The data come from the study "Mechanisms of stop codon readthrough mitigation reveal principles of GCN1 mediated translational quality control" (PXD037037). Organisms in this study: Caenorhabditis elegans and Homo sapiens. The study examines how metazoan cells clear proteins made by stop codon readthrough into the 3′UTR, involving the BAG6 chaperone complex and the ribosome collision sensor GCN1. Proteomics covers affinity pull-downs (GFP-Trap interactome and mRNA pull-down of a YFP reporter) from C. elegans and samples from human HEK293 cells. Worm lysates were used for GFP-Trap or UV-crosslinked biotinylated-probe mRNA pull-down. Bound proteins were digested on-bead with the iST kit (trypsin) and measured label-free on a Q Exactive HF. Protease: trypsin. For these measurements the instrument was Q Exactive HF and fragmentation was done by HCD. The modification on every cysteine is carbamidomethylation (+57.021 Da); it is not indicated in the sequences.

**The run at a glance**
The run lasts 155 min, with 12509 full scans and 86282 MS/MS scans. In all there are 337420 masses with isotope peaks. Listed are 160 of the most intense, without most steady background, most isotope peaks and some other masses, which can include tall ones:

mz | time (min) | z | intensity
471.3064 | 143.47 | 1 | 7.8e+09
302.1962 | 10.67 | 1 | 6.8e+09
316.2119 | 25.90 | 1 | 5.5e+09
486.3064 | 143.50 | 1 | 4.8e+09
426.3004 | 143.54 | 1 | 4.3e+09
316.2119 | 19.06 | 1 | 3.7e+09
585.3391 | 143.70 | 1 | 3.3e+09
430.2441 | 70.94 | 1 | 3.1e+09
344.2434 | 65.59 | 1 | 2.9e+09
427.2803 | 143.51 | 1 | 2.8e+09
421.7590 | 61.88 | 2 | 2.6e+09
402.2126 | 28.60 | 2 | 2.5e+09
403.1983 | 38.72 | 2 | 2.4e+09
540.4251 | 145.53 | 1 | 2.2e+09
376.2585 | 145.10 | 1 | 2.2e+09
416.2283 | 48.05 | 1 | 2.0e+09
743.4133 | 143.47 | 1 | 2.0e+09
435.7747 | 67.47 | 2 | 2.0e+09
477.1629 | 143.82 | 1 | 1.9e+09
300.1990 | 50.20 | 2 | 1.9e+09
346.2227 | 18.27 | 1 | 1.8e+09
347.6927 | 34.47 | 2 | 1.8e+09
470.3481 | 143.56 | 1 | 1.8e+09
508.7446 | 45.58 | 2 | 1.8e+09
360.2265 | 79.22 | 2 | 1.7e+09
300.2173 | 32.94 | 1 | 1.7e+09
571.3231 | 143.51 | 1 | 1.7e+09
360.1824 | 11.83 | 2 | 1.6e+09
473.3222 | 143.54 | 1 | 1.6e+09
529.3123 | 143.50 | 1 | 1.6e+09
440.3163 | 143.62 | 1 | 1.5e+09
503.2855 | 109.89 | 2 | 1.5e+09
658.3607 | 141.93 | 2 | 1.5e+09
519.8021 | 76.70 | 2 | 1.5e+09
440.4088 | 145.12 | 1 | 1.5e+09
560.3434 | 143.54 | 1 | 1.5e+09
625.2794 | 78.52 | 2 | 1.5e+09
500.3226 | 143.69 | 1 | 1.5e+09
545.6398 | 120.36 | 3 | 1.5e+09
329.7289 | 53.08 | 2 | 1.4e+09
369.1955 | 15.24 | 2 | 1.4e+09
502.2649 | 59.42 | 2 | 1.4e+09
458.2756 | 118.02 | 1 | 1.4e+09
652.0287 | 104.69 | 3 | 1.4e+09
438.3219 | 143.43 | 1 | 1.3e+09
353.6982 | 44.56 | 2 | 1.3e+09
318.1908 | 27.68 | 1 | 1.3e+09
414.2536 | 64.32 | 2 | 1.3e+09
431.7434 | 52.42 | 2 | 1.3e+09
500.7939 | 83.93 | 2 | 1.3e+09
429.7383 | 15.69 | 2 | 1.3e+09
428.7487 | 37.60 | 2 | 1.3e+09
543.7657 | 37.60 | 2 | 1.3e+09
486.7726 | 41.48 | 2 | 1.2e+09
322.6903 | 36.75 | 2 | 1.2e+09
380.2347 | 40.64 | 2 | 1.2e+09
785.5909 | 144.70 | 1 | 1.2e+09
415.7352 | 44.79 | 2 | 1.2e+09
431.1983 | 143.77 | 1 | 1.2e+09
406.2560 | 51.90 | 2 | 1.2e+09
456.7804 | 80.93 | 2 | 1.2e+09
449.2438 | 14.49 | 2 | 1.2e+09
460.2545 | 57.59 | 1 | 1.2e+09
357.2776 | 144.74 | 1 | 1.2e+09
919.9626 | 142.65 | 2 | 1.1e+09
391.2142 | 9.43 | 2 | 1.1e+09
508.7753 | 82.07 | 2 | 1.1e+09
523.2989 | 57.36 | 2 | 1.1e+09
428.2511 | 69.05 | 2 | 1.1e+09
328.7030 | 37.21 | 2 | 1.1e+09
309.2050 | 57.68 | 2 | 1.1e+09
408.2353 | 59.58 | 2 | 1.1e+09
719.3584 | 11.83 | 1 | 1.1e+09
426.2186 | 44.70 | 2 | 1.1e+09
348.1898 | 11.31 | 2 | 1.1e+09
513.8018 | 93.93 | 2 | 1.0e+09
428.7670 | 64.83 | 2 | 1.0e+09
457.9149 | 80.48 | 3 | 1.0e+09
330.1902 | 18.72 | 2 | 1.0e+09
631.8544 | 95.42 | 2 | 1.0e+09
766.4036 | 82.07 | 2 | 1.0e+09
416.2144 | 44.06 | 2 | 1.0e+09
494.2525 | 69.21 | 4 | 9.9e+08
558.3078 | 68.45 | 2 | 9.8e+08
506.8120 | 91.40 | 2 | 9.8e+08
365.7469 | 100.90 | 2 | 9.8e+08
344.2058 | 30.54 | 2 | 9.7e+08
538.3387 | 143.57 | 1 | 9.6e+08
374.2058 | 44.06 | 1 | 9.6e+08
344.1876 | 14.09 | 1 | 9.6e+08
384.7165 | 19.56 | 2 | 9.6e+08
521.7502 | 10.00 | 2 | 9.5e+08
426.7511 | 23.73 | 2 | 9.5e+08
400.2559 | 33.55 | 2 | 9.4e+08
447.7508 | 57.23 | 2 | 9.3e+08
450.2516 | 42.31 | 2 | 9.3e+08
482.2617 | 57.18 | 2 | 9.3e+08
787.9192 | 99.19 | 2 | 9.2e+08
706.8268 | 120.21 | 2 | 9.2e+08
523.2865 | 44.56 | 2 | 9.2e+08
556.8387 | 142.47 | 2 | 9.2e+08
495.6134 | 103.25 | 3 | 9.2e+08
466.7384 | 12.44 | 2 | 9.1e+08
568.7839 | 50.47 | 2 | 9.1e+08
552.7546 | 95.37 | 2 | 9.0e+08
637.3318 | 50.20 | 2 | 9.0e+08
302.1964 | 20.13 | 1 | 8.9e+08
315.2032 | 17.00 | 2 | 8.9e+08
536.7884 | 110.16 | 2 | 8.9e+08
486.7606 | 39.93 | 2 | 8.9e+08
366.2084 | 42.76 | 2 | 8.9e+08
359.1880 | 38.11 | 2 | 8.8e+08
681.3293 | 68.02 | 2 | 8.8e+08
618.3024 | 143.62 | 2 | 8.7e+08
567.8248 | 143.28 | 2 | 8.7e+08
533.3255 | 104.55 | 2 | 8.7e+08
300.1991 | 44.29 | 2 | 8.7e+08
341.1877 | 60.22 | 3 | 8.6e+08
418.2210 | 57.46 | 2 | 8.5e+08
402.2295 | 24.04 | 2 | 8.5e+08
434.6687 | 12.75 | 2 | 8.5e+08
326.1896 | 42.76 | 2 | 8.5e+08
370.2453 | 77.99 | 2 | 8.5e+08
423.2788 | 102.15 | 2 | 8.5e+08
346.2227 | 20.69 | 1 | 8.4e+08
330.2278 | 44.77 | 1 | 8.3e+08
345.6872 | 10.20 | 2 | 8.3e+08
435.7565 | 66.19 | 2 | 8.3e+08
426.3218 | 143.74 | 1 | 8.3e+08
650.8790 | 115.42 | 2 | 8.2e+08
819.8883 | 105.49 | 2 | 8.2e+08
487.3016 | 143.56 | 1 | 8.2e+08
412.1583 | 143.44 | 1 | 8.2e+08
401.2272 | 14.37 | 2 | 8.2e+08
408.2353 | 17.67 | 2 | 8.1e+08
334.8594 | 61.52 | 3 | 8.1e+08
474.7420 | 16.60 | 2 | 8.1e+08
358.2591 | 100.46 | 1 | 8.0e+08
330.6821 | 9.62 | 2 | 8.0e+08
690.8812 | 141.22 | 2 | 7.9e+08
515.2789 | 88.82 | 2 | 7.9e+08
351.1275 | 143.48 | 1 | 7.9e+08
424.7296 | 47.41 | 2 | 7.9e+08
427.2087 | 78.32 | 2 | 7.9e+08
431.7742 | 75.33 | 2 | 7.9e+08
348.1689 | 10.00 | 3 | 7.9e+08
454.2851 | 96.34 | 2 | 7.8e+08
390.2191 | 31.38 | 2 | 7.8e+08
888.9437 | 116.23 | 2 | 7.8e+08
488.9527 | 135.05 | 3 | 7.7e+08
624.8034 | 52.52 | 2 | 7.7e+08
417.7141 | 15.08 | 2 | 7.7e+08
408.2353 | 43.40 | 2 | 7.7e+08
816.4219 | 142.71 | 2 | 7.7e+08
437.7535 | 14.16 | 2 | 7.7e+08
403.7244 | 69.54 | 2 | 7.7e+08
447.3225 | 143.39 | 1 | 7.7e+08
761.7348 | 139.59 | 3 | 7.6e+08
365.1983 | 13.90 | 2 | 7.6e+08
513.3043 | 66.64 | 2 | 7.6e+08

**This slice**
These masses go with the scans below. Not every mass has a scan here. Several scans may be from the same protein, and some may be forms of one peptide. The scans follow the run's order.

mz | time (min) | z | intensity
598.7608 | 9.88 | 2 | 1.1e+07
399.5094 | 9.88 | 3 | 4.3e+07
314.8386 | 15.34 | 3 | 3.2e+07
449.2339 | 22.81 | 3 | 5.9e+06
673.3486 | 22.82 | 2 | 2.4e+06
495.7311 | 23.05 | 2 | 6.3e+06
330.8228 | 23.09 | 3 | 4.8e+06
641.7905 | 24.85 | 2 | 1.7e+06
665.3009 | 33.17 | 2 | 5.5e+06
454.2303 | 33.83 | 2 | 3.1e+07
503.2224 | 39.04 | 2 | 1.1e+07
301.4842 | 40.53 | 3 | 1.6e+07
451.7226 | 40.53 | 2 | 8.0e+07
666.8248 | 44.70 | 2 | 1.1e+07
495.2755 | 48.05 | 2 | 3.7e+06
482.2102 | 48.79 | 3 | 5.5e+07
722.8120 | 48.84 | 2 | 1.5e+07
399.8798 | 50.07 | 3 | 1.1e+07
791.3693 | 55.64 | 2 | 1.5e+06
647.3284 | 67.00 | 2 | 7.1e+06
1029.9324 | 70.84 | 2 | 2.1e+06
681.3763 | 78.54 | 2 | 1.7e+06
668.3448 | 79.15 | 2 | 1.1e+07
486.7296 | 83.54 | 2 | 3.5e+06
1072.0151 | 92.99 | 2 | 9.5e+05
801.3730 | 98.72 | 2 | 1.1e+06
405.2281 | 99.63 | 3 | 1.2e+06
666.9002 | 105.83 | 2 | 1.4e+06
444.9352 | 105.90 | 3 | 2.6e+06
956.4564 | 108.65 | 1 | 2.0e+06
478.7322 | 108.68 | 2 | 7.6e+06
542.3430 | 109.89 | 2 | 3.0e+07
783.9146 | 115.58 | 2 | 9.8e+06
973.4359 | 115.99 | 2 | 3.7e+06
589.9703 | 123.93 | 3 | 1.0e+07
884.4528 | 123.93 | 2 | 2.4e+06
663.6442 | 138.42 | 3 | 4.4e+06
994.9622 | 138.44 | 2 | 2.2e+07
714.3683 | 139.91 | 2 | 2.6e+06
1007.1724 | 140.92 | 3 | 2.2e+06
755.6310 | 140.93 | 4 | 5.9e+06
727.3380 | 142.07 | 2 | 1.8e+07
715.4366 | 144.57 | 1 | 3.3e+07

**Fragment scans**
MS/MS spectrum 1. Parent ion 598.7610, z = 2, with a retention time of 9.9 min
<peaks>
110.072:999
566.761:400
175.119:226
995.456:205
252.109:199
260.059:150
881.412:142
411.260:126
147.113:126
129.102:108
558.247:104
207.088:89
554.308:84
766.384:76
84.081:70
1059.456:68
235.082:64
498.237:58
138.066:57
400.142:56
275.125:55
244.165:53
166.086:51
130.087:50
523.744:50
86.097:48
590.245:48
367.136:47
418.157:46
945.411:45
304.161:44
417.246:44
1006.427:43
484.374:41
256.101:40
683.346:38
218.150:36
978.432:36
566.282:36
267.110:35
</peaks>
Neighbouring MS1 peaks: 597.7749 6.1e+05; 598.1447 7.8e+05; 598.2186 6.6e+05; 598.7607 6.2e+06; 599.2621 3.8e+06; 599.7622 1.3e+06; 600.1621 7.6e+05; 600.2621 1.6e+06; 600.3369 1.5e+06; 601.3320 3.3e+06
Ion assignments: y1 +R 175.12; y2 +E 304.16; y3 +L 417.25; y4 +H 554.31; y5 +E 683.35; y7 +DM[+15.9949] 945.41; y8 +N 1059.46; b2 +HN 252.11; b3 +D 367.14; y6-CH4SO 766.38; y7-CH4SO 881.41; y8-CH4SO 995.46; b2-NH3 235.08; precursor-CH4SO 2+ 566.76; precursor-NH3 2+ 590.25; int(EH) 267.11; L/I immonium 86.10; H immonium 110.07
Matches:
- HNDM[+15.9949]EHLER (secure, 99%)
Source protein: Serine palmitoyltransferase 1 (sptl-1, P91079)

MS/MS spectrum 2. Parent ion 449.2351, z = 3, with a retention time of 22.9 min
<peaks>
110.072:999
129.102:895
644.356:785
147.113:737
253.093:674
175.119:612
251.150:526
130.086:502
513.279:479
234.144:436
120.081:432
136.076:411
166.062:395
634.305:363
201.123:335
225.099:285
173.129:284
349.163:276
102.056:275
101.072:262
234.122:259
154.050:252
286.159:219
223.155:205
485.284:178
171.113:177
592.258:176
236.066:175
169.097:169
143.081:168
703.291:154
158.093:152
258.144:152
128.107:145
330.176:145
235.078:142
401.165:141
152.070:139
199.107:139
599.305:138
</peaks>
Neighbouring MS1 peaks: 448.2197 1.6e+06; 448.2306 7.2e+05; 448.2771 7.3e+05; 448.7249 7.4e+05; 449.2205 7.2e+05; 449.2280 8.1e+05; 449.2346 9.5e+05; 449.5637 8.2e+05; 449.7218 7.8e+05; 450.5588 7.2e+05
Ion assignments: y1 +K 147.11; y2 +S 234.14; y6 634.31; b2 +LH 251.15; b5 +PNH 599.31; y1-H2O 129.10; y1-NH3 130.09; a2 223.16; int(HPN) 349.16; int(PTSD) 401.17; H immonium 110.07
Matches:
- LHPNHLPTSDSK (probable, 90%)
Source protein: rRNA biogenesis protein RRP5 (let-716, Q18038)

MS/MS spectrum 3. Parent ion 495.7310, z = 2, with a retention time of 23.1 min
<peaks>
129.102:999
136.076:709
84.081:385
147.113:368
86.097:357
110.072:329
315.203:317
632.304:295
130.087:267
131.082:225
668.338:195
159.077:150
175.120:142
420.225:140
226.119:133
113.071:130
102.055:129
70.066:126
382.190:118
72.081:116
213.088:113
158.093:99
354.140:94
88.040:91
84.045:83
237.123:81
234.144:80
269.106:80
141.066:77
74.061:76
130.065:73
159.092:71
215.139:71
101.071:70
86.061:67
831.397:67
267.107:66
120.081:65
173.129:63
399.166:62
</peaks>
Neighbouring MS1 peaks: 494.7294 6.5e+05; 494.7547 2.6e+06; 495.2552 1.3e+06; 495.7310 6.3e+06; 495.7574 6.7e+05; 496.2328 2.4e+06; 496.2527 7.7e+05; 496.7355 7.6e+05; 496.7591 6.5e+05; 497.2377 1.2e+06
Ion assignments: y1 +K 147.11; y2 +S 234.14; y3 +W 420.23; y5 +PD 632.30; y1-H2O 129.10; y1-NH3 130.09; a1 88.04; int(PDW) 399.17; P immonium 70.07; K-NH3 immonium 84.08; W immonium 159.09
Matches:
- DDKPDWSK (secure, 98%)
Source protein: Troponin I 2 (unc-27, Q9GYF1)

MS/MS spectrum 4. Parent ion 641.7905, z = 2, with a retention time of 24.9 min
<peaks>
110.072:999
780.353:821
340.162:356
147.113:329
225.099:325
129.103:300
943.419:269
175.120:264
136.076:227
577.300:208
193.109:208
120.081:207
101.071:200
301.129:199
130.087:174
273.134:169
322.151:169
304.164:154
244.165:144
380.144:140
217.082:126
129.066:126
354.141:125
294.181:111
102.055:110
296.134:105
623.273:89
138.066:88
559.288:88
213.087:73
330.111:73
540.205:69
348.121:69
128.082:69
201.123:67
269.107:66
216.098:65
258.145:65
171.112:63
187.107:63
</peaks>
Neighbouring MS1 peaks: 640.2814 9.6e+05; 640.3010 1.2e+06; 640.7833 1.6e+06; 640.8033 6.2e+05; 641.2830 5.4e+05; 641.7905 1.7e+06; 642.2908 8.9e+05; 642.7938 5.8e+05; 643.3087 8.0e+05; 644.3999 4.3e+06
Ion assignments: y1 +R 175.12; y2 +E 304.16; y6 780.35; y7 +Y 943.42; b3 +TTH 340.16; b3-H2O 322.15; int(SE) 217.08; int(HY-CO) 273.13; int(HY) 301.13; int(YSE) 380.14; E immonium 102.06; H immonium 110.07; Y immonium 136.08
Matches:
- TTHYPYSEER (probable, 90%)
Source protein: Beta-glucuronidase (CELE_Y105E8B.9, Q95Q32)

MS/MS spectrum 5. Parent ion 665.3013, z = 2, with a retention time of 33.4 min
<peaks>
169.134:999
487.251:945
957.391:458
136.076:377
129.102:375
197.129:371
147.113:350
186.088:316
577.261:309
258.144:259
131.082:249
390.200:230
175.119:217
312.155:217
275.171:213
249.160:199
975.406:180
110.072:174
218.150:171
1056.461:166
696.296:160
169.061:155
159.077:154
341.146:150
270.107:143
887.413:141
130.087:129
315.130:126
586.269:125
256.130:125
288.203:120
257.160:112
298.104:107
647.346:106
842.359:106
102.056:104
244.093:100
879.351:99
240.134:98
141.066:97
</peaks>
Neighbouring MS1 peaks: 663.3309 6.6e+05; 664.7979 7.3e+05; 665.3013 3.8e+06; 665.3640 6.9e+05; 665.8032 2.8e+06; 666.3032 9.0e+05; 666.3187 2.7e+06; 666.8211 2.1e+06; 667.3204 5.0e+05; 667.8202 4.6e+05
Ion assignments: y1 +K 147.11; y2 +A 218.15; y4 +GD 390.20; y5 +P 487.25; y9 887.41; b2 +AN 186.09; b3 +E 315.13; y1-H2O 129.10; y1-NH3 130.09; b2-NH3 169.06; b3-NH3 298.10; int(GDA) 244.09; int(PGD) 270.11; int(PGDA) 341.15; E immonium 102.06
Matches:
- ANEQDDGLPGDAK (secure, 99%)
Source protein: Aldose 1-epimerase (C01B4.6, G5ECR6)

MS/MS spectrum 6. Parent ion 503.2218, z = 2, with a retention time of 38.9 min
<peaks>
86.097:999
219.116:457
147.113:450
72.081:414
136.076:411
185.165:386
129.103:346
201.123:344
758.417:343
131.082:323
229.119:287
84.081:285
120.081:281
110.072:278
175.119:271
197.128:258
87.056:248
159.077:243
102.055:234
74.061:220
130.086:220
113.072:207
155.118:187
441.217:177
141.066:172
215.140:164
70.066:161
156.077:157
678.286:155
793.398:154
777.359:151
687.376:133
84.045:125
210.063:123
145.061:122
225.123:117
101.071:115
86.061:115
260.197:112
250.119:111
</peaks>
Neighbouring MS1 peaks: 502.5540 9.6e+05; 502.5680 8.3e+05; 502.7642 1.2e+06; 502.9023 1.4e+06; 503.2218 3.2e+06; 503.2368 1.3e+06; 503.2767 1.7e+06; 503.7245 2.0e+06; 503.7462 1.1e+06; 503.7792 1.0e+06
Ion assignments: y1 +K 147.11; y3 +M[+15.9949]F 441.22; b2 +GT 159.08; y1-H2O 129.10; y1-NH3 130.09; b2-H2O 141.07; a2 131.08; T immonium 74.06; E-H2O immonium 84.05; K-NH3 immonium 84.08; N immonium 87.06; E immonium 102.06; F immonium 120.08; Y immonium 136.08
Matches:
- GTNYEM[+15.9949]FK (probable, 90%)
Source protein: Putative phospholipase B-like 3 (Y54F10AM.8, Q9BL07)

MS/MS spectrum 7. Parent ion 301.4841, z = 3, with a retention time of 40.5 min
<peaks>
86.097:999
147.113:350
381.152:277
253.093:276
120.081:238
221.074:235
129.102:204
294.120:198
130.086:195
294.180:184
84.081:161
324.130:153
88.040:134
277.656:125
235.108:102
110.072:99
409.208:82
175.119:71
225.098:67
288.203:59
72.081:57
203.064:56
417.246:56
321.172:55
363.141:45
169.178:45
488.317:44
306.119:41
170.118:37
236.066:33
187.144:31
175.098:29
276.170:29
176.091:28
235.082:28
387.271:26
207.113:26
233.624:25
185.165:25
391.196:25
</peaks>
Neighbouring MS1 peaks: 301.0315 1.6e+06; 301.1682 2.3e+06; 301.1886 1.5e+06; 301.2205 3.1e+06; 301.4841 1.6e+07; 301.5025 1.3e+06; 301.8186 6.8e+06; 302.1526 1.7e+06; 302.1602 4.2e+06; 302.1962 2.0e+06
Ion assignments: y1 +K 147.11; y2 +F 294.18; y3 +D 409.21; b2 +DH 253.09; b3 +A 324.13; b4 +G 381.15; y1-H2O 129.10; y1-NH3 130.09; y2-H2O 276.17; y3-H2O 391.20; b2-H2O 235.08; b3-H2O 306.12; b4-H2O 363.14; a1 88.04; a2 225.10; K-NH3 immonium 84.08; L/I immonium 86.10; H immonium 110.07; F immonium 120.08
Matches:
- DHAGLDFK (secure, 99%)
Source protein: Putative phospholipase B-like 3 (Y54F10AM.8, Q9BL07)

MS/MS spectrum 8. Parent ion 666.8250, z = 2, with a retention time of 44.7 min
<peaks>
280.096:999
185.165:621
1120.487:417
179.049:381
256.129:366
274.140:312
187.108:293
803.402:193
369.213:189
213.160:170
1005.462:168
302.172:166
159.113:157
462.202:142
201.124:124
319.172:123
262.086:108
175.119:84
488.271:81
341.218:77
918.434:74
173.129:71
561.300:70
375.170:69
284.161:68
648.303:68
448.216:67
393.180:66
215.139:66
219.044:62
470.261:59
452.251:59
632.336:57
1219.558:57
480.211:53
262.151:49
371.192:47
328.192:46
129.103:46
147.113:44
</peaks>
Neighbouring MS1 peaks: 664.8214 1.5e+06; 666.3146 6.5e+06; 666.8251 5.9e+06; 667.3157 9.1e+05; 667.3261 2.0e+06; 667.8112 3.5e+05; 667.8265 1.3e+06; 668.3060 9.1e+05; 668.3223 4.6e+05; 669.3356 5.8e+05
Ion assignments: y1 +R 175.12; y2 +S 262.15; y3 +G 319.17; y4 +E 448.22; y5 +L 561.30; y6 +A 632.34; y8 +GN 803.40; y9 +D 918.43; y10 +S 1005.46; y11 +D 1120.49; y12 +V 1219.56; b2 +IV 213.16; a2 185.17; int(ALEG) 371.19
Matches:
- IVDSDGNALEGSR (secure, 99%)
Source protein: Acyl-CoA dehydrogenase family member 11 (acdh-11, Q9XWZ2)

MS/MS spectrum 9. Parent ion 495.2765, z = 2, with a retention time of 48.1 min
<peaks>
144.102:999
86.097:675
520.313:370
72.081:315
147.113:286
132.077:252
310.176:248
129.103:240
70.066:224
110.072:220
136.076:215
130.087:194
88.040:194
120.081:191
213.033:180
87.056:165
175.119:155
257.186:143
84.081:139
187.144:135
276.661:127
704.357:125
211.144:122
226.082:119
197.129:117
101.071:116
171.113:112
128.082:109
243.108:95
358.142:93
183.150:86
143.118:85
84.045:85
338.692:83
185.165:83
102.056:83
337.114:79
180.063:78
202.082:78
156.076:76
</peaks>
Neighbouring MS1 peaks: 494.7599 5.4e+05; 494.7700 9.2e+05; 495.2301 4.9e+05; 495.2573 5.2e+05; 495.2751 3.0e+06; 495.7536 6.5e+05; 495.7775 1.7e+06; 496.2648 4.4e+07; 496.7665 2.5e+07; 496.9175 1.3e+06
Ion assignments: y1 +K 147.11; y2 +Y 310.18; y4 +PL 520.31; b2 +NQ 243.11; y1-H2O 129.10; y1-NH3 130.09; b2-NH3 226.08; a1 87.06; P immonium 70.07; V immonium 72.08; Q-NH3 immonium 84.05; K-NH3 immonium 84.08; L/I immonium 86.10; Q immonium 101.07; Y immonium 136.08
Matches:
- NQQVPLYK (secure, 99%)
Source protein: Flavin-containing monooxygenase (fmo-4, G5EDG8)

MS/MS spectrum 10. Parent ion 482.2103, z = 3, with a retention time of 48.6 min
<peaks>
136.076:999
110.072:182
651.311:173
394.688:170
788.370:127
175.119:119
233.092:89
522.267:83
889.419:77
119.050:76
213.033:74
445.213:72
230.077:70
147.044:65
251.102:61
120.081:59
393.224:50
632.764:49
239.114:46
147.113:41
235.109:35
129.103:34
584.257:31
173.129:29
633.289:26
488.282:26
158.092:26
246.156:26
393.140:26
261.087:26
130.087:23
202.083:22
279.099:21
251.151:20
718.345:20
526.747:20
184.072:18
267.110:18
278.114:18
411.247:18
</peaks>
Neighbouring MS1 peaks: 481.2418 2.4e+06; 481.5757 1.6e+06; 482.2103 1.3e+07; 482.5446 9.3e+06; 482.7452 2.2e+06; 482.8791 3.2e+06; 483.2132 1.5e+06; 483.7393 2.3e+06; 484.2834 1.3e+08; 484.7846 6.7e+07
Ion assignments: y1 +R 175.12; y2 +A 246.16; y3 +F 393.22; y4 +E 522.27; y5 +E 651.31; y6 +H 788.37; y6 2+ 394.69; y7 +T 889.42; y7 2+ 445.21; y8 2+ +Y 526.75; y9 2+ +D 584.26; b2 +YN 278.11; b3 +D 393.14; y1-NH3 158.09; y10-NH3 2+ 632.76; b2-NH3 261.09; int(ND-CO) 202.08; int(ND) 230.08; int(TH) 239.11; int(DY-CO) 251.10; int(HE) 267.11; int(DY) 279.10; H immonium 110.07; F immonium 120.08; Y immonium 136.08
Matches:
- YNDYTHEEFAR (secure, 99%)
Source protein: Putative phospholipase B-like 3 (Y54F10AM.8, Q9BL07)

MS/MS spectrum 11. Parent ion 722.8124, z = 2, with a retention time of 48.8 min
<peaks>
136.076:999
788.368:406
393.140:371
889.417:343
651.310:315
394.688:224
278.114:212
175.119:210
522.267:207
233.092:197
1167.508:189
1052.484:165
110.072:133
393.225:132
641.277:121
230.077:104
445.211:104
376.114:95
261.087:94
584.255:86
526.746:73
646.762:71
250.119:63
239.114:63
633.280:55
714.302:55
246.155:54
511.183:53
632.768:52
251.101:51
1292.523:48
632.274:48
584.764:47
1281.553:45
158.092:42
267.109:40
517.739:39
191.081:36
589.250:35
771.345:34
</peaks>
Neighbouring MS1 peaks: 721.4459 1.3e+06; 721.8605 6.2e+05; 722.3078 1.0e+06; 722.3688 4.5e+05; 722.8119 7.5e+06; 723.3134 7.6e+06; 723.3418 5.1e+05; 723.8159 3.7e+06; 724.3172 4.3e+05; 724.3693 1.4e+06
The same neutral mass as scan 10, at another charge and at about the same time. Recurring here: that scan's y4, y5, y6, y6 2+, y7, y7 2+, y8 2+ and y9 2+.
Ion assignments: y1 +R 175.12; y2 +A 246.16; y3 +F 393.23; y4 +E 522.27; y5 +E 651.31; y6 +H 788.37; y6 2+ 394.69; y7 +T 889.42; y7 2+ 445.21; y8 +Y 1052.48; y8 2+ 526.75; y9 +D 1167.51; y9 2+ 584.26; y10 +N 1281.55; y10 2+ 641.28; b2 +YN 278.11; b3 +D 393.14; y1-NH3 158.09; y6-NH3 771.35; y8-H2O 2+ 517.74; y10-H2O 2+ 632.27; y10-NH3 2+ 632.77; b2-NH3 261.09; b3-NH3 376.11; a2 250.12; precursor-NH3 2+ 714.30; int(ND) 230.08; int(TH) 239.11; int(HE) 267.11; H immonium 110.07; Y immonium 136.08
Matches:
- YNDYTHEEFAR (secure, 99%)
Source protein: Putative phospholipase B-like 3 (Y54F10AM.8, Q9BL07)

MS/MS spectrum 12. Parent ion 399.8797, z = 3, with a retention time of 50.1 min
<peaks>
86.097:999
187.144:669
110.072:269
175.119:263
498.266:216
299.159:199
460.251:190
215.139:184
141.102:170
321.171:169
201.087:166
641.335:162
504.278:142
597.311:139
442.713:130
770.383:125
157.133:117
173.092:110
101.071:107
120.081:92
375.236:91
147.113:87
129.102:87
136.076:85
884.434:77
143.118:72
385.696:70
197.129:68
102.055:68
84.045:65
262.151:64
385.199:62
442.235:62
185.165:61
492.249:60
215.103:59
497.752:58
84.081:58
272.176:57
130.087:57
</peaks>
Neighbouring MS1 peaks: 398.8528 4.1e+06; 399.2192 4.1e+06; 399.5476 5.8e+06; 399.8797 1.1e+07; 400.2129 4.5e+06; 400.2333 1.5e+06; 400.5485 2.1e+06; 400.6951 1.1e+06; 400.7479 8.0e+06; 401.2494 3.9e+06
Ion assignments: y1 +R 175.12; y4 +GID 460.25; y5 +H 597.31; y5 2+ 299.16; y7 2+ +TA 385.20; y8 2+ +D 442.71; y9 2+ +V 492.25; b2 +TL 215.14; b2-H2O 197.13; a2 187.14; int(TA) 173.09; int(VD) 215.10; L/I immonium 86.10; H immonium 110.07
Matches:
- TLVDTAHGIDR (secure, 99%)
Source protein: Beta-glucuronidase (CELE_Y105E8B.9, Q95Q32)

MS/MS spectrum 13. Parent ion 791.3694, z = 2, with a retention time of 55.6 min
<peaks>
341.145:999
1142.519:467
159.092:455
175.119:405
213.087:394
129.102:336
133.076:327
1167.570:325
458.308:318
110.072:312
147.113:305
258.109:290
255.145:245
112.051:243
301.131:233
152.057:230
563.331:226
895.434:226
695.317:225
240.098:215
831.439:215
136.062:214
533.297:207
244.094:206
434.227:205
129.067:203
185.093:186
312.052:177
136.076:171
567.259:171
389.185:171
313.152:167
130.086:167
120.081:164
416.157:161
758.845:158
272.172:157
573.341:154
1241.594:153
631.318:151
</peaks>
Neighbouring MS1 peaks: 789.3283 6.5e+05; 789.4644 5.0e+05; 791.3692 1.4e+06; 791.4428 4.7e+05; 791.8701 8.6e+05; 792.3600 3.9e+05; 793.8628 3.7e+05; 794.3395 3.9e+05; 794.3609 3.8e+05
Ion assignments: y1 +K 147.11; y4 +GTE 434.23; y5 +V 533.30; y10 1142.52; y11 +V 1241.59; b2 +PD 213.09; b3 +Q 341.15; y1-H2O 129.10; y1-NH3 130.09; a2 185.09; a3 313.15; Y immonium 136.08
Matches:
- PDQVSTEYEVGTEK (probable, 90%)
Source protein: rRNA biogenesis protein RRP5 (let-716, Q18038)

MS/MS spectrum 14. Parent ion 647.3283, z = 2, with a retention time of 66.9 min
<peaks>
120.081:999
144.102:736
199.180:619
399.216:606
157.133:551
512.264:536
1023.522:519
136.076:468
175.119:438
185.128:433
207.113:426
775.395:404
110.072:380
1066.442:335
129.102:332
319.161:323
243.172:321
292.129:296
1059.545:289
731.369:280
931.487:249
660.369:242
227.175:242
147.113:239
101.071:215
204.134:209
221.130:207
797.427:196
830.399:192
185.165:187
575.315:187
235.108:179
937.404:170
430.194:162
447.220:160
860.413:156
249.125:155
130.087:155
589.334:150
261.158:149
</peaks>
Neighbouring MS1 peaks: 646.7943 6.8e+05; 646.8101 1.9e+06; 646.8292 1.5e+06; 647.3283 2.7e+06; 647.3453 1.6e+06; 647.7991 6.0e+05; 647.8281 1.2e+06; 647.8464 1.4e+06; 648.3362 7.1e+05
Ion assignments: y1 +R 175.12; y5 575.32; y7 +AE 775.40; y9 +GV 931.49; y11 +GA 1059.55; b2 +AY 235.11; b3 +G 292.13; a2 207.11; Y immonium 136.08
Matches:
- AYGAGVAEGELTR (secure, 99%)
Source protein: Putative phospholipase B-like 3 (Y54F10AM.8, Q9BL07)

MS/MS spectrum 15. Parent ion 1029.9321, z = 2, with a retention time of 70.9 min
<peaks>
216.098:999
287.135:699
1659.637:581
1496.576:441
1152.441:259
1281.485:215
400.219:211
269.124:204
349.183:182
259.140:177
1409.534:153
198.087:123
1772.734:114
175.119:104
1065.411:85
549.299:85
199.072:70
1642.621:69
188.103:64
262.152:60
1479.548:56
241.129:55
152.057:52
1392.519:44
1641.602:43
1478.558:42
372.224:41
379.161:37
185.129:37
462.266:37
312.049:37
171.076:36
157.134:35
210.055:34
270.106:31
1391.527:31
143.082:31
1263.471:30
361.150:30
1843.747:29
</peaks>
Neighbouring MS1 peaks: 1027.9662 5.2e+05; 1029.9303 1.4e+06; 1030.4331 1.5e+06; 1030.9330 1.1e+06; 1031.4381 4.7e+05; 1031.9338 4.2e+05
Ion assignments: none
Matches: unassigned

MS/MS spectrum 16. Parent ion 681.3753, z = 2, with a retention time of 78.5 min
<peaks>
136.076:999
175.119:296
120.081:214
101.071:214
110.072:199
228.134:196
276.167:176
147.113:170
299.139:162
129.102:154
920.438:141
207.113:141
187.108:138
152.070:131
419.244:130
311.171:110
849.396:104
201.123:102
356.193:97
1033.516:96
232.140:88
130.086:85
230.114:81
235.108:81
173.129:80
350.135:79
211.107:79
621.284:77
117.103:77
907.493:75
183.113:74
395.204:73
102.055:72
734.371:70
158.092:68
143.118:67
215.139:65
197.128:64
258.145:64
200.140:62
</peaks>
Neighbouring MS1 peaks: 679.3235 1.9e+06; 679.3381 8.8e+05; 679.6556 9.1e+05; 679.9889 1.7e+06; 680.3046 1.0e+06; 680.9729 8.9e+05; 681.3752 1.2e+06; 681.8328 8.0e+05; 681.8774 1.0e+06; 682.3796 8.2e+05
Ion assignments: y1 +K 147.11; y7 907.49; b2 +VQ 228.13; b3 +Q 356.19; y1-H2O 129.10; y1-NH3 130.09; y2-NH3 258.15; b2-NH3 211.11; a2 200.14; Q immonium 101.07; E immonium 102.06; Y immonium 136.08
Matches:
- VQQVLEQYVQK (probable, 90%)
Source protein: SANT domain-containing protein (ada-2, Q19953)
Further peaks fit a co-eluting peptide: VTQLADITEDTR [z=2] - y1 175.12; b2 201.12; y2 276.17; y5 621.28; y6 734.37; y7 849.40; y8 920.44; y9 1033.52

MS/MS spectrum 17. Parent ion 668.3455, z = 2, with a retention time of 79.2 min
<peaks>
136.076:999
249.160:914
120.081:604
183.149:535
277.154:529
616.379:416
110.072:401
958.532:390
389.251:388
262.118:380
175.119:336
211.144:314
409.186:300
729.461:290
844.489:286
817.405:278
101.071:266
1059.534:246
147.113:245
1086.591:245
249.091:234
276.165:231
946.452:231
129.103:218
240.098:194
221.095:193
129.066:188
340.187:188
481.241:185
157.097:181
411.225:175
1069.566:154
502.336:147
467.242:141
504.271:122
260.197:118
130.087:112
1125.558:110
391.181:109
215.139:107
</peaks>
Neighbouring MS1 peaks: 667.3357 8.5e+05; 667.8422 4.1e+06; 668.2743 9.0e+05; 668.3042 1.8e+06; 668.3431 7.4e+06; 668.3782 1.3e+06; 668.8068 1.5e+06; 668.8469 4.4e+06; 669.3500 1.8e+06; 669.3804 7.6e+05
Ion assignments: y1 +K 147.11; y3 +DE 391.18; y4 +L 504.27; y7 +GQQ 817.41; y8 +E 946.45; y9 +L 1059.53; b2 +YL 277.15; y1-H2O 129.10; y1-NH3 130.09; a2 249.16; Q immonium 101.07; Y immonium 136.08
Matches:
- YLLEGQQLDEK (secure, 98%)
Source protein: Uncharacterized protein (C15A11.4, Q93213)
Further peaks fit a co-eluting peptide: M[+15.9949]TQNDINILTR [z=2] - y1 175.12; b2 249.09; y2 276.17; y3 389.25; y4 502.34; y5 616.38; y6 729.46; y7 844.49; y8 958.53; y9 1086.59

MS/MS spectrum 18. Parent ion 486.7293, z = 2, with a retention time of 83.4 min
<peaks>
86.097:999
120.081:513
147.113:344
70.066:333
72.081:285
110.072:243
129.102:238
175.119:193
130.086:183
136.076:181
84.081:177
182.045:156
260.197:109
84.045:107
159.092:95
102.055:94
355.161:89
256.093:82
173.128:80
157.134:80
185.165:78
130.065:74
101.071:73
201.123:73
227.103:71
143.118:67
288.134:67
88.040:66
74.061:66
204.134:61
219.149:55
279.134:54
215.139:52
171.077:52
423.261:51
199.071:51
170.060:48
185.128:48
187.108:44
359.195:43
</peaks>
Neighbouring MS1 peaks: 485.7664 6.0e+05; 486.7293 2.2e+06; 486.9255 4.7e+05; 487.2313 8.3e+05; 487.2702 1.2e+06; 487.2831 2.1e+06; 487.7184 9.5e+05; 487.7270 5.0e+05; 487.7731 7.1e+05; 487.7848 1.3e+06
Ion assignments: y1 +K 147.11; y2 +L 260.20; y3 +Y 423.26; y1-H2O 129.10; y1-NH3 130.09; b2-CH4SO 199.07; a1 88.04; T immonium 74.06; K-NH3 immonium 84.08; L/I immonium 86.10; Y immonium 136.08; W immonium 159.09
Matches:
- DM[+15.9949]TWYLK (probable, 95%)
Source protein: Putative phospholipase B-like 3 (Y54F10AM.8, Q9BL07)

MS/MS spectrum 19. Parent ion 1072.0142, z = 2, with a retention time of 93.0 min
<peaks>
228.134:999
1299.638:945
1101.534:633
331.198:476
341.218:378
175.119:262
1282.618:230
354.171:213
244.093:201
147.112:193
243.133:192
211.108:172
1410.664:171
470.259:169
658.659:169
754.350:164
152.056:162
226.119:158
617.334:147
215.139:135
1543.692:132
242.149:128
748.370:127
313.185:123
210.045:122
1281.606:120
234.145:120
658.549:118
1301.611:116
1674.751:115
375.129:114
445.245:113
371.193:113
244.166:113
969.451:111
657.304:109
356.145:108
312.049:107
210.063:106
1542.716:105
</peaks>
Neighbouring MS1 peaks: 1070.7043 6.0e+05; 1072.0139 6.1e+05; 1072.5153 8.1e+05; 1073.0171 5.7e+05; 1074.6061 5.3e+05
Ion assignments: y1 +K 147.11; y2 +S 234.15; y3 +P 331.20; y4 +N 445.25; y6 +AT 617.33; y7 +M 748.37; y10 +PQQ 1101.53; y12 +PT 1299.64; y14 +DQ 1542.72; b2 +VQ 228.13; b3 +L 341.22; b4 +E 470.26; y3-H2O 313.19; y12-H2O 1281.61; y12-NH3 1282.62; y13-NH3 1410.66; b2-NH3 211.11; int(LE-CO) 215.14; int(QP) 226.12; int(QL) 242.15; int(LE) 243.13; int(DQ) 244.09; int(QLE) 371.19; int(PQQMAT) 657.30
Matches:
- VQLEMDQPTPQQMATNPSK (secure, 99%)
Source protein: Dystroglycan 1 (dgn-1, Q22629)

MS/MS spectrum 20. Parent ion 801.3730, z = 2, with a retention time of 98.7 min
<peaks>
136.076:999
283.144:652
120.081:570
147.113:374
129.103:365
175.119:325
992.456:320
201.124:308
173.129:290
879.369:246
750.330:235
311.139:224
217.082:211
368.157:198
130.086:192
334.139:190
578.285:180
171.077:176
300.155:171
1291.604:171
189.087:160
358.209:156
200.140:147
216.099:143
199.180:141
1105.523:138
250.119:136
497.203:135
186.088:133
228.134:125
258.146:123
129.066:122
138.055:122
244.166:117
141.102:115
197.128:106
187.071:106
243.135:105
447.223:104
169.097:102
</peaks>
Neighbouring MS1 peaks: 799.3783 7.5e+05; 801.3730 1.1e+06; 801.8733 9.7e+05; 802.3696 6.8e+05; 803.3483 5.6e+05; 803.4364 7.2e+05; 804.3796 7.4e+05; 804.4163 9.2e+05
Ion assignments: y1 +K 147.11; y5 578.29; y7 +GD 750.33; y8 +E 879.37; y9 +L 992.46; y12 +GEI 1291.60; b2 +YF 311.14; b3 +G 368.16; b4 +E 497.20; y1-H2O 129.10; y1-NH3 130.09; a2 283.14; int(GE) 187.07; int(SE-CO) 189.09; int(NT) 216.10; int(SE) 217.08; int(EI) 243.14; int(GEI) 300.16; int(FGE) 334.14; int(FGEI) 447.22; F immonium 120.08; Y immonium 136.08
Matches:
- YFGEILEGDSENTK (secure, 99%)
Source protein: MATH (Meprin-associated Traf homology) domain containing (C49A9.6, O44150)

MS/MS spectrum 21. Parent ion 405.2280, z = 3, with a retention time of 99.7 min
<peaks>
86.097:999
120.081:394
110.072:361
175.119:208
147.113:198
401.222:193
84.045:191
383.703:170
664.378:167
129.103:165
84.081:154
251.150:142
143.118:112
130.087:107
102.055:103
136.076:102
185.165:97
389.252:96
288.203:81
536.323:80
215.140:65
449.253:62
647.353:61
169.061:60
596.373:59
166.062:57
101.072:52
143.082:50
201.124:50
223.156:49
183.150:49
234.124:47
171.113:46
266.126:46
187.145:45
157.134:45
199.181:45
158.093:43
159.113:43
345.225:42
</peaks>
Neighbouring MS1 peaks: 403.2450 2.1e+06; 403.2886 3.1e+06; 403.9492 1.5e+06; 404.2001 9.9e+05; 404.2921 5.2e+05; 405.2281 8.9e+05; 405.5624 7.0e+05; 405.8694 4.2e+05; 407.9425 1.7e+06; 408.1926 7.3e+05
Ion assignments: y1 +R 175.12; y2 +L 288.20; y3 +T 389.25; y4 +F 536.32; y5 +Q 664.38; y6 2+ +H 401.22; y1-NH3 158.09; y5-NH3 647.35; y7-NH3 2+ 449.25; b2-H2O 169.06; a1 102.06; int(GL-CO) 143.12; int(GL) 171.11; int(TL-CO) 187.15; int(TL) 215.14; int(LH-CO) 223.16; int(LH) 251.15; int(HQ) 266.13; E-H2O immonium 84.05; L/I immonium 86.10; Q immonium 101.07; H immonium 110.07; F immonium 120.08
Matches:
- EGLLHQFTLR (secure, 99%)
Source protein: Large ribosomal subunit protein bL19m (mrpl-19, Q95Y83)

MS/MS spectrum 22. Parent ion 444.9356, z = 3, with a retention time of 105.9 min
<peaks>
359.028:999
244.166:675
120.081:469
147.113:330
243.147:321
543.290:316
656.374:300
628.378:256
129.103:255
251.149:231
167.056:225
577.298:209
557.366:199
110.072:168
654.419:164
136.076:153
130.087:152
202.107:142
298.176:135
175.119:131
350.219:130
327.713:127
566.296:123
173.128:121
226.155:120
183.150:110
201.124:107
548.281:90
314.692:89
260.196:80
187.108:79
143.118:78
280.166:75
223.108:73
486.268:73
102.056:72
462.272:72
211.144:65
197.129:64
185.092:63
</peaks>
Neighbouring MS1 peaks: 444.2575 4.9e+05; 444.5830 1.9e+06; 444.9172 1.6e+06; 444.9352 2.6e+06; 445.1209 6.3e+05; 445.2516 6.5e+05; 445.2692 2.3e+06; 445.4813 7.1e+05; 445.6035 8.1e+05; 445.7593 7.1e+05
Ion assignments: y1 +K 147.11; y2 +L 260.20; y5 +PSL 557.37; y6 +P 654.42; y6 2+ 327.71; b2 +LH 251.15; b3 +V 350.22; b5 +SE 566.30; y1-H2O 129.10; y1-NH3 130.09; b5-H2O 548.28; int(PSL-H2O) 280.17; int(PSL) 298.18; E immonium 102.06; H immonium 110.07
Matches:
- LHVSELPPSLLK (secure, 99%)
Source protein: rRNA biogenesis protein RRP5 (let-716, Q18038)

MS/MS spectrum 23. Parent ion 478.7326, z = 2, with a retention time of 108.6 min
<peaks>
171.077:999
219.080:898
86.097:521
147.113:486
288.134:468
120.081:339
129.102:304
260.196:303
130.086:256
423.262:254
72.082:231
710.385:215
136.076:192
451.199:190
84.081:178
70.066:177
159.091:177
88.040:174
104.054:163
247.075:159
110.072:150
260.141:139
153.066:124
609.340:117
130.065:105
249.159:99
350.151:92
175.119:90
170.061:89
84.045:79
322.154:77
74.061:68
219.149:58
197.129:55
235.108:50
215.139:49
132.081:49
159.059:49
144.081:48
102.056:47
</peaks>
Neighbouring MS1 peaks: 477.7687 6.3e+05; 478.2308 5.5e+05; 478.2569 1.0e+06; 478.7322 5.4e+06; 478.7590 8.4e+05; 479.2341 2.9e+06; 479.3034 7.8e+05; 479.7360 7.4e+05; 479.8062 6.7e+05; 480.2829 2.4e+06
Against scan 18, this peptide measures about 15.99 Da lighter. Shared peaks include that scan's y1, y2 and y3.
Ion assignments: y1 +K 147.11; y2 +L 260.20; y3 +Y 423.26; y4 +W 609.34; y5 +T 710.39; b2 +DM 247.08; y1-H2O 129.10; y1-NH3 130.09; a1 88.04; a2 219.08; int(TW-CO) 260.14; int(TW) 288.13; int(WY-CO) 322.15; int(WY) 350.15; int(TWY) 451.20; T immonium 74.06; K-NH3 immonium 84.08; L/I immonium 86.10; M immonium 104.05; Y immonium 136.08; W immonium 159.09
Matches:
- DMTWYLK (secure, 99%)
Source protein: Putative phospholipase B-like 3 (Y54F10AM.8, Q9BL07)

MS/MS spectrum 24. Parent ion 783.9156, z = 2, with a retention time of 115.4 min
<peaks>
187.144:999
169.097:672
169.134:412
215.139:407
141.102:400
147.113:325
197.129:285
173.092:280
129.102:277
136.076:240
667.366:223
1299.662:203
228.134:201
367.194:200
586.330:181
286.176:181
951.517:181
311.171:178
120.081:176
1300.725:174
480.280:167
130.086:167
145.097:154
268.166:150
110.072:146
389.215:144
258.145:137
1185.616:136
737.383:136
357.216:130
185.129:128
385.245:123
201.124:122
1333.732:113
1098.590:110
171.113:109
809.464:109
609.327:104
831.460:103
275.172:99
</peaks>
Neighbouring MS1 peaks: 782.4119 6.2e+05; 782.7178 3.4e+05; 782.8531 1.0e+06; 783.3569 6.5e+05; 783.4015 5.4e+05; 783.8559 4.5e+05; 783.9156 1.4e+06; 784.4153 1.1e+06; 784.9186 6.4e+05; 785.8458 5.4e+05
Ion assignments: y1 +K 147.11; y3 +GY 367.19; y4 +I 480.28; y5 +E 609.33; y6 +Q 737.38; y8 +TI 951.52; y9 +F 1098.59; y10 +S 1185.62; y11 +N 1299.66; b2 +AP 169.10; b3 +V 268.17; y1-H2O 129.10; y1-NH3 130.09; a2 141.10; int(PVN) 311.17; F immonium 120.08; Y immonium 136.08
Matches:
- APVNSFTIQEIGYK (secure, 99%)
Source protein: Dystroglycan 1 (dgn-1, Q22629)

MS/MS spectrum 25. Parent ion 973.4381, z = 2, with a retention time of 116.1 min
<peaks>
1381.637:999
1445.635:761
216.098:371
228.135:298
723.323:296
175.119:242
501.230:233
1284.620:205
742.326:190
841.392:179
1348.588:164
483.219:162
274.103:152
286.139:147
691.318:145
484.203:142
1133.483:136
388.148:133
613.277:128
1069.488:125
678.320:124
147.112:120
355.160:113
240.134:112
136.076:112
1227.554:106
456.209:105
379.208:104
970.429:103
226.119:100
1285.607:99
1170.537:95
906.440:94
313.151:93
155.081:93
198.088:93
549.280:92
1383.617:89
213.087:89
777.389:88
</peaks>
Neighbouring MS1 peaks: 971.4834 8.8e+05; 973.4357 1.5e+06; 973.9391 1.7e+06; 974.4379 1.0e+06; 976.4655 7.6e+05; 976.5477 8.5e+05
Ion assignments: y1 +R 175.12; y3 +GF 379.21; y5 +SM[+15.9949] 613.28; y6 +E 742.33; y7 +V 841.39; y8 +E 970.43; y9 +Y 1133.48; y12 +GGT 1348.59; y13 +P 1445.64; y13 2+ 723.32; b3 +GDL 286.14; b5 +NT 501.23; y5-CH4SO 549.28; y6-CH4SO 678.32; y7-CH4SO 777.39; y9-CH4SO 1069.49; y10-CH4SO 1170.54; y13-CH4SO 1381.64; y13-CH4SO 2+ 691.32; b5-H2O 483.22; b5-NH3 484.20; int(PG) 155.08; int(NT-H2O) 198.09; int(NT) 216.10; int(LN) 228.14; int(NTP) 313.15; Y immonium 136.08
Matches:
- GDLNTPGGTYEVESM[+15.9949]GFR (secure, 99%)
Source protein: Putative phospholipase B-like 3 (Y54F10AM.8, Q9BL07)

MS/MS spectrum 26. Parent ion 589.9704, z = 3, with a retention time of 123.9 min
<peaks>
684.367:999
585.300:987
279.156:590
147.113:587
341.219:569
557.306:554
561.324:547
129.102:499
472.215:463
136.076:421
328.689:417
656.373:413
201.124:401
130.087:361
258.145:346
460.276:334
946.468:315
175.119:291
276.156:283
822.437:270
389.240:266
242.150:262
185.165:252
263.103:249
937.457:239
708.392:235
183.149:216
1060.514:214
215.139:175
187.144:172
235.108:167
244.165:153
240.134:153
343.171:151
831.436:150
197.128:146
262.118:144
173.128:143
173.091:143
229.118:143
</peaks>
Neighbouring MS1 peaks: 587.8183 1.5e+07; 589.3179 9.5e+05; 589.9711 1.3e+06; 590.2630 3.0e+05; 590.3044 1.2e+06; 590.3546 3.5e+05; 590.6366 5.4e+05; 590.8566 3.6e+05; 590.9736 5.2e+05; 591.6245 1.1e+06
Ion assignments: y1 +K 147.11; y2 +E 276.16; y3 +L 389.24; y4 +A 460.28; y5 +T 561.32; y6 +F 708.39; y7 +N 822.44; y8 +D 937.46; b3 +ADR 343.17; b4 +E 472.22; b5 +I 585.30; b6 +V 684.37; b7 +F 831.44; b8 +D 946.47; b9 +N 1060.51; y1-H2O 129.10; y1-NH3 130.09; y2-H2O 258.15; a5 557.31; a6 656.37; int(TA) 173.09; int(FD-CO) 235.11; int(NF) 262.12; int(FD) 263.10
Matches:
- ADREIVFDNFTALEK (secure, 99%)
Source protein: Acyl-CoA dehydrogenase family member 11 (acdh-11, Q9XWZ2)

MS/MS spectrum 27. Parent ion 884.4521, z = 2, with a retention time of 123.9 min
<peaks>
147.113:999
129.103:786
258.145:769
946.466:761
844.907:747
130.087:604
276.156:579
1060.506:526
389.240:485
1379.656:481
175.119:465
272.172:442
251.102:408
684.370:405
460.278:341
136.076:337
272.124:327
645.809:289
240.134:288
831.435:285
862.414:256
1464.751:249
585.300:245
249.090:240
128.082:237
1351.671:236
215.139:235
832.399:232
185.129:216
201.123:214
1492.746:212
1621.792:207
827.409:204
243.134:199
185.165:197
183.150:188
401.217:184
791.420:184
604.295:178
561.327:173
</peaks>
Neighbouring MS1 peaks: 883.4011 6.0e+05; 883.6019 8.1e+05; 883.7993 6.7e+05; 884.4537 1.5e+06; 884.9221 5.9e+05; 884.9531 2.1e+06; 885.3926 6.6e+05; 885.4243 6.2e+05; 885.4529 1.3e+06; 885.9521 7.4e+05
Same neutral mass as scan 26, at another charge and at about the same time. Recurring here: scan 26's b7, b8, b9, y1, y2, y3, y4 and y5.
Ion assignments: y1 +K 147.11; y2 +E 276.16; y3 +L 389.24; y4 +A 460.28; y5 +T 561.33; y13 2+ 791.42; b5 585.30; b6 +V 684.37; b7 +F 831.44; b8 +D 946.47; b9 +N 1060.51; b10 2+ +F 604.30; b12 +TA 1379.66; b13 +L 1492.75; b14 +E 1621.79; y1-H2O 129.10; y1-NH3 130.09; y2-H2O 258.15; b11-H2O 2+ 645.81; a12 1351.67; a13 1464.75; int(AL) 185.13; int(EI-CO) 215.14; int(EI) 243.13
Matches:
- ADREIVFDNFTALEK (secure, 99%)
Source protein: Acyl-CoA dehydrogenase family member 11 (acdh-11, Q9XWZ2)

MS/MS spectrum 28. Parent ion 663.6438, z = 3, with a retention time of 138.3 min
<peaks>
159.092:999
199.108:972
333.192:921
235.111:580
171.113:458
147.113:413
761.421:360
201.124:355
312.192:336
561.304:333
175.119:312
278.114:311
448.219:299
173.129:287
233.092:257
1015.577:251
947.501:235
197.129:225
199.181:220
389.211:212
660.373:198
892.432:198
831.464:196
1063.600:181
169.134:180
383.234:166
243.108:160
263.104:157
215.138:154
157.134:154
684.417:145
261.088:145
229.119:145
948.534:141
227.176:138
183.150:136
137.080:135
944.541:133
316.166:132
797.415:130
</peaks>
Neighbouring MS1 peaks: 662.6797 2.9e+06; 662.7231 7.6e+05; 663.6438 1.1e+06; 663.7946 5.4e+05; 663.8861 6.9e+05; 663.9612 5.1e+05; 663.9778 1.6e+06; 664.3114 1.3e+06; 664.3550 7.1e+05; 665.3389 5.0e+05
Ion assignments: y1 +K 147.11; y2 +W 333.19; y3 +D 448.22; y4 +L 561.30; y5 +V 660.37; y6 +T 761.42; y7 +W 947.50; b2 +YN 278.11; y2-NH3 316.17; b2-NH3 261.09; W immonium 159.09
Matches:
- YNSGTYNNQWTVLDWK (secure, 99%)
Source protein: Putative phospholipase B-like 3 (Y54F10AM.8, Q9BL07)

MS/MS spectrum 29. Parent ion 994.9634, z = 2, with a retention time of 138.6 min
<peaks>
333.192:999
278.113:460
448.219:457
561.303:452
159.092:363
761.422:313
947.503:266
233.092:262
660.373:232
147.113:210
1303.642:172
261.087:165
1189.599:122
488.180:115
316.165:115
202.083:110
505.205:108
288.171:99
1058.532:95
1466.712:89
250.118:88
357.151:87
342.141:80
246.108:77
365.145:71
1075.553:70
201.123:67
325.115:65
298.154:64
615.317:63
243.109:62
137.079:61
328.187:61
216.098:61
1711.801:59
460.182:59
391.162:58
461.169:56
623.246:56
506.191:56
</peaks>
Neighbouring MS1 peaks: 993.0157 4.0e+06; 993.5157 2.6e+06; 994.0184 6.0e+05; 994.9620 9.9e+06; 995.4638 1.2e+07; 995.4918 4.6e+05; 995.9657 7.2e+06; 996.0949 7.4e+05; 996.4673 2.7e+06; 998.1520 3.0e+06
Same neutral mass as scan 28, at another charge and at about the same time. Recurring here: scan 28's b2, y1, y2, y3, y4, y5, y6 and y7.
Ion assignments: y1 +K 147.11; y2 +W 333.19; y3 +D 448.22; y4 +L 561.30; y5 +V 660.37; y6 +T 761.42; y7 +W 947.50; y8 +Q 1075.55; y9 +N 1189.60; y10 +N 1303.64; y11 +Y 1466.71; y14 +SGT 1711.80; b2 +YN 278.11; b3 +S 365.15; y2-NH3 316.17; y8-NH3 1058.53; b2-NH3 261.09; b5-H2O 505.21; b5-NH3 506.19; a2 250.12; int(TV) 201.12; int(NS) 202.08; int(NQ) 243.11; int(SGT) 246.11; int(VLD) 328.19; int(NNQ) 357.15; W immonium 159.09
Matches:
- YNSGTYNNQWTVLDWK (secure, 99%)
Source protein: Putative phospholipase B-like 3 (Y54F10AM.8, Q9BL07)

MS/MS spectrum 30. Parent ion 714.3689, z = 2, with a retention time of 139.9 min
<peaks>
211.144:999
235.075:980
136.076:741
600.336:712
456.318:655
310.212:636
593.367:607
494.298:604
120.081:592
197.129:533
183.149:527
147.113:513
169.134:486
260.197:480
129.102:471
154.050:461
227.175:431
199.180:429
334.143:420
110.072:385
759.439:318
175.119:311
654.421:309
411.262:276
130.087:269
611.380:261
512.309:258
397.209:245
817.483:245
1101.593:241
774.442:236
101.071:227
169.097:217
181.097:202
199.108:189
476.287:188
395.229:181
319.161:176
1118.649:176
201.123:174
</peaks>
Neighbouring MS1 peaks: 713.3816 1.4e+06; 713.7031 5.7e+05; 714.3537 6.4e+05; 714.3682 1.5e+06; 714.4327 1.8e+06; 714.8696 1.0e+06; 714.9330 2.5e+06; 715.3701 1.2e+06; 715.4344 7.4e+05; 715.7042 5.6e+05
Ion assignments: y1 +K 147.11; y3 +DG 319.16; y6 +PAI 600.34; b2 +SM[+15.9949] 235.08; b3 +V 334.14; y1-H2O 129.10; y1-NH3 130.09; int(PAID) 397.21; F immonium 120.08; Y immonium 136.08
Matches:
- SM[+15.9949]VYFALPAIDGK (probable, 90%)
Source protein: rRNA biogenesis protein RRP5 (let-716, Q18038)

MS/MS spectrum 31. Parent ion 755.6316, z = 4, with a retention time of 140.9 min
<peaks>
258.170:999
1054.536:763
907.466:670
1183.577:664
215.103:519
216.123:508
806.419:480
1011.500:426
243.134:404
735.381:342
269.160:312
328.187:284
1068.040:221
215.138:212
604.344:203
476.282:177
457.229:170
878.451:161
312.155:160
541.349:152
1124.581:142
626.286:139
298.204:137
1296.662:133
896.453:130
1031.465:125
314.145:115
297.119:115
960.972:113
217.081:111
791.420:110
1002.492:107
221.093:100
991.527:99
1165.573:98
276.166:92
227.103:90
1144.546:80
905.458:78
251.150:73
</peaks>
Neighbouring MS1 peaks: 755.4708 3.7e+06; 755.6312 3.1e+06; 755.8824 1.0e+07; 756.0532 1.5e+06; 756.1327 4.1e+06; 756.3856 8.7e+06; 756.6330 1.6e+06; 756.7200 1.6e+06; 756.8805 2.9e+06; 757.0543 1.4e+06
Ion assignments: y2 +HI 269.16; y7 791.42; y8 +S 878.45; y9 +I 991.53; y16 2+ 896.45; y17 2+ +E 960.97; y18 2+ +T 1011.50; y19 2+ +I 1068.04; y20 2+ +L 1124.58; b2 +ES 217.08; y2-H2O 251.15; y18-H2O 2+ 1002.49; b3-H2O 312.16; int(NAQ) 314.15
Matches:
- ESLENAQLITEETDRLADISSGQHLHI (probable, 90%)
Source protein: V-type proton ATPase 116 kDa subunit a 4 (vha-7, B2MZD0)

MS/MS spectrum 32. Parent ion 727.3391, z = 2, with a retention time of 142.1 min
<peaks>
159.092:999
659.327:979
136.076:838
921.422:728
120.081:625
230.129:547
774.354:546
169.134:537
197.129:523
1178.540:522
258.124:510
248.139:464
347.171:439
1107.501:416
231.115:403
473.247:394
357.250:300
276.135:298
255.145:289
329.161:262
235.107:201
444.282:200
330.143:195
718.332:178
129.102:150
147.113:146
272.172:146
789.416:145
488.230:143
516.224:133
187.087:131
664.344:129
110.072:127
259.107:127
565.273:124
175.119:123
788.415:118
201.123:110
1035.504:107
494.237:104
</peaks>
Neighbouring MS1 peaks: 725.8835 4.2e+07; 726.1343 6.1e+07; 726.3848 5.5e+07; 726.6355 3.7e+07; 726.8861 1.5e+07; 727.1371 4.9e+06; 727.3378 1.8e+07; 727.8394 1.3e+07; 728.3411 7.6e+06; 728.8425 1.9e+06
Ion assignments: y1 +R 175.12; y2 +P 272.17; y5 +GGS 473.25; y6 +W 659.33; y7 +D 774.35; y8 +F 921.42; y9 +W 1107.50; y10 +A 1178.54; b2 +QF 276.14; b3 +A 347.17; y2-NH3 255.15; b2-H2O 258.12; b2-NH3 259.11; b3-H2O 329.16; b3-NH3 330.14; b4-NH3 516.22; a2 248.14; precursor-H2O 2+ 718.33; F immonium 120.08; W immonium 159.09
Matches:
- QFAWFDWGGSPR (secure, 99%)
Source protein: Putative phospholipase B-like 3 (Y54F10AM.8, Q9BL07)
Further peaks fit a co-eluting peptide: IDHQAVTEASYVGVPVISFVNTESPLK [z=4] - y1 147.11; y3 357.25; y4 444.28; b4 494.24; b5 565.27; b6 664.34; y7 788.42

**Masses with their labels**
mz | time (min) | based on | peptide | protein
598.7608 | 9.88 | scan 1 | HNDM[+15.9949]EHLER | sptl-1
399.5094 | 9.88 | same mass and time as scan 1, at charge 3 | HNDM[+15.9949]EHLER | sptl-1
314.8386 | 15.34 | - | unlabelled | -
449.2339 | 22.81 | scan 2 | LHPNHLPTSDSK | let-716
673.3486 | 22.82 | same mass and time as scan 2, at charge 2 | LHPNHLPTSDSK | let-716
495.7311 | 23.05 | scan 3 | DDKPDWSK | unc-27
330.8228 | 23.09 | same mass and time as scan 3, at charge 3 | DDKPDWSK | unc-27
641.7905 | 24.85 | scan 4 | TTHYPYSEER | Beta-glucuronidase (Q95Q32)
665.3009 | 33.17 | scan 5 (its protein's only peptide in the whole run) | ANEQDDGLPGDAK | C01B4.6 (rests on one peptide)
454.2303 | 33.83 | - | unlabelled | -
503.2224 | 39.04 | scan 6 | GTNYEM[+15.9949]FK | Y54F10AM.8
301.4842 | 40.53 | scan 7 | DHAGLDFK | Y54F10AM.8
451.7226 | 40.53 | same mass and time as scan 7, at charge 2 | DHAGLDFK | Y54F10AM.8
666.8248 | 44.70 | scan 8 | IVDSDGNALEGSR | acdh-11
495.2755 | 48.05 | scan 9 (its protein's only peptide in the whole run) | NQQVPLYK | fmo-4 (rests on one peptide)
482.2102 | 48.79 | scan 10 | YNDYTHEEFAR | Y54F10AM.8
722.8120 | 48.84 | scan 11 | YNDYTHEEFAR | Y54F10AM.8
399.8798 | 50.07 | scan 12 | TLVDTAHGIDR | Beta-glucuronidase (Q95Q32)
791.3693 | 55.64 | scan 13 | PDQVSTEYEVGTEK | let-716
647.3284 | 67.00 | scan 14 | AYGAGVAEGELTR | Y54F10AM.8
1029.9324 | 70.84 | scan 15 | unlabelled | -
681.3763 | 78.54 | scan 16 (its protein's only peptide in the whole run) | VQQVLEQYVQK | ada-2 (rests on one peptide)
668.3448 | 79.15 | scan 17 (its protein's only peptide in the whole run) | YLLEGQQLDEK | C15A11.4 (rests on one peptide)
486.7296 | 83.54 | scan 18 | DM[+15.9949]TWYLK | Y54F10AM.8
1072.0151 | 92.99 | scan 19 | VQLEMDQPTPQQMATNPSK | dgn-1
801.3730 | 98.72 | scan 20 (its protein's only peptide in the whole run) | YFGEILEGDSENTK | C49A9.6 (rests on one peptide)
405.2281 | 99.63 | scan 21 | EGLLHQFTLR | mrpl-19
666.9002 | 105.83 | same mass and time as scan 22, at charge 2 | LHVSELPPSLLK | let-716
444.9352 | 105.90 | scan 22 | LHVSELPPSLLK | let-716
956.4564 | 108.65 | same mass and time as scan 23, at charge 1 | DMTWYLK | Y54F10AM.8
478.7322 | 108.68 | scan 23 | DMTWYLK | Y54F10AM.8
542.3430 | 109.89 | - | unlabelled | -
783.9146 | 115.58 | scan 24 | APVNSFTIQEIGYK | dgn-1
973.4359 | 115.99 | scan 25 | GDLNTPGGTYEVESM[+15.9949]GFR | Y54F10AM.8
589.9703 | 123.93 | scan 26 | ADREIVFDNFTALEK | acdh-11
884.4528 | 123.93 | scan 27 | ADREIVFDNFTALEK | acdh-11
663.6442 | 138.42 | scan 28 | YNSGTYNNQWTVLDWK | Y54F10AM.8
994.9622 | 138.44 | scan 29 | YNSGTYNNQWTVLDWK | Y54F10AM.8
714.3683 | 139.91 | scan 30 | SM[+15.9949]VYFALPAIDGK | let-716
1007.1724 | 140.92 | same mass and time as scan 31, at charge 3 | ESLENAQLITEETDRLADISSGQHLHI | vha-7
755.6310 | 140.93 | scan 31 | ESLENAQLITEETDRLADISSGQHLHI | vha-7
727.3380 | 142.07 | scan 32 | QFAWFDWGGSPR | Y54F10AM.8
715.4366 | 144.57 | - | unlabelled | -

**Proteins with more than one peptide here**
- Scans 2, 13, 22 and 30: 4 peptides of rRNA biogenesis protein RRP5 (let-716, Q18038). These scans cover residues 352-364, 380-393, 918-929 and 1035-1046 of its 1743 residues.
- Scans 4 and 12: 2 peptides of Beta-glucuronidase (CELE_Y105E8B.9, Q95Q32). These scans cover residues 373-382 and 452-462 of its 628 residues.
- Scans 6, 7, 10, 11, 14, 18, 23, 25, 28, 29 and 32: 8 peptides of Putative phospholipase B-like 3 (Y54F10AM.8, Q9BL07). These scans cover residues 103-115, 350-365, 393-399, 427-438, 461-471 and 489-522 of its 581 residues.
- Scans 8, 26 and 27: 2 peptides of Acyl-CoA dehydrogenase family member 11 (acdh-11, Q9XWZ2). These scans cover residues 256-268 and 600-614 of its 617 residues.
- Scans 19 and 24: 2 peptides of Dystroglycan 1 (dgn-1, Q22629). These scans cover residues 341-359 and 373-386 of its 584 residues.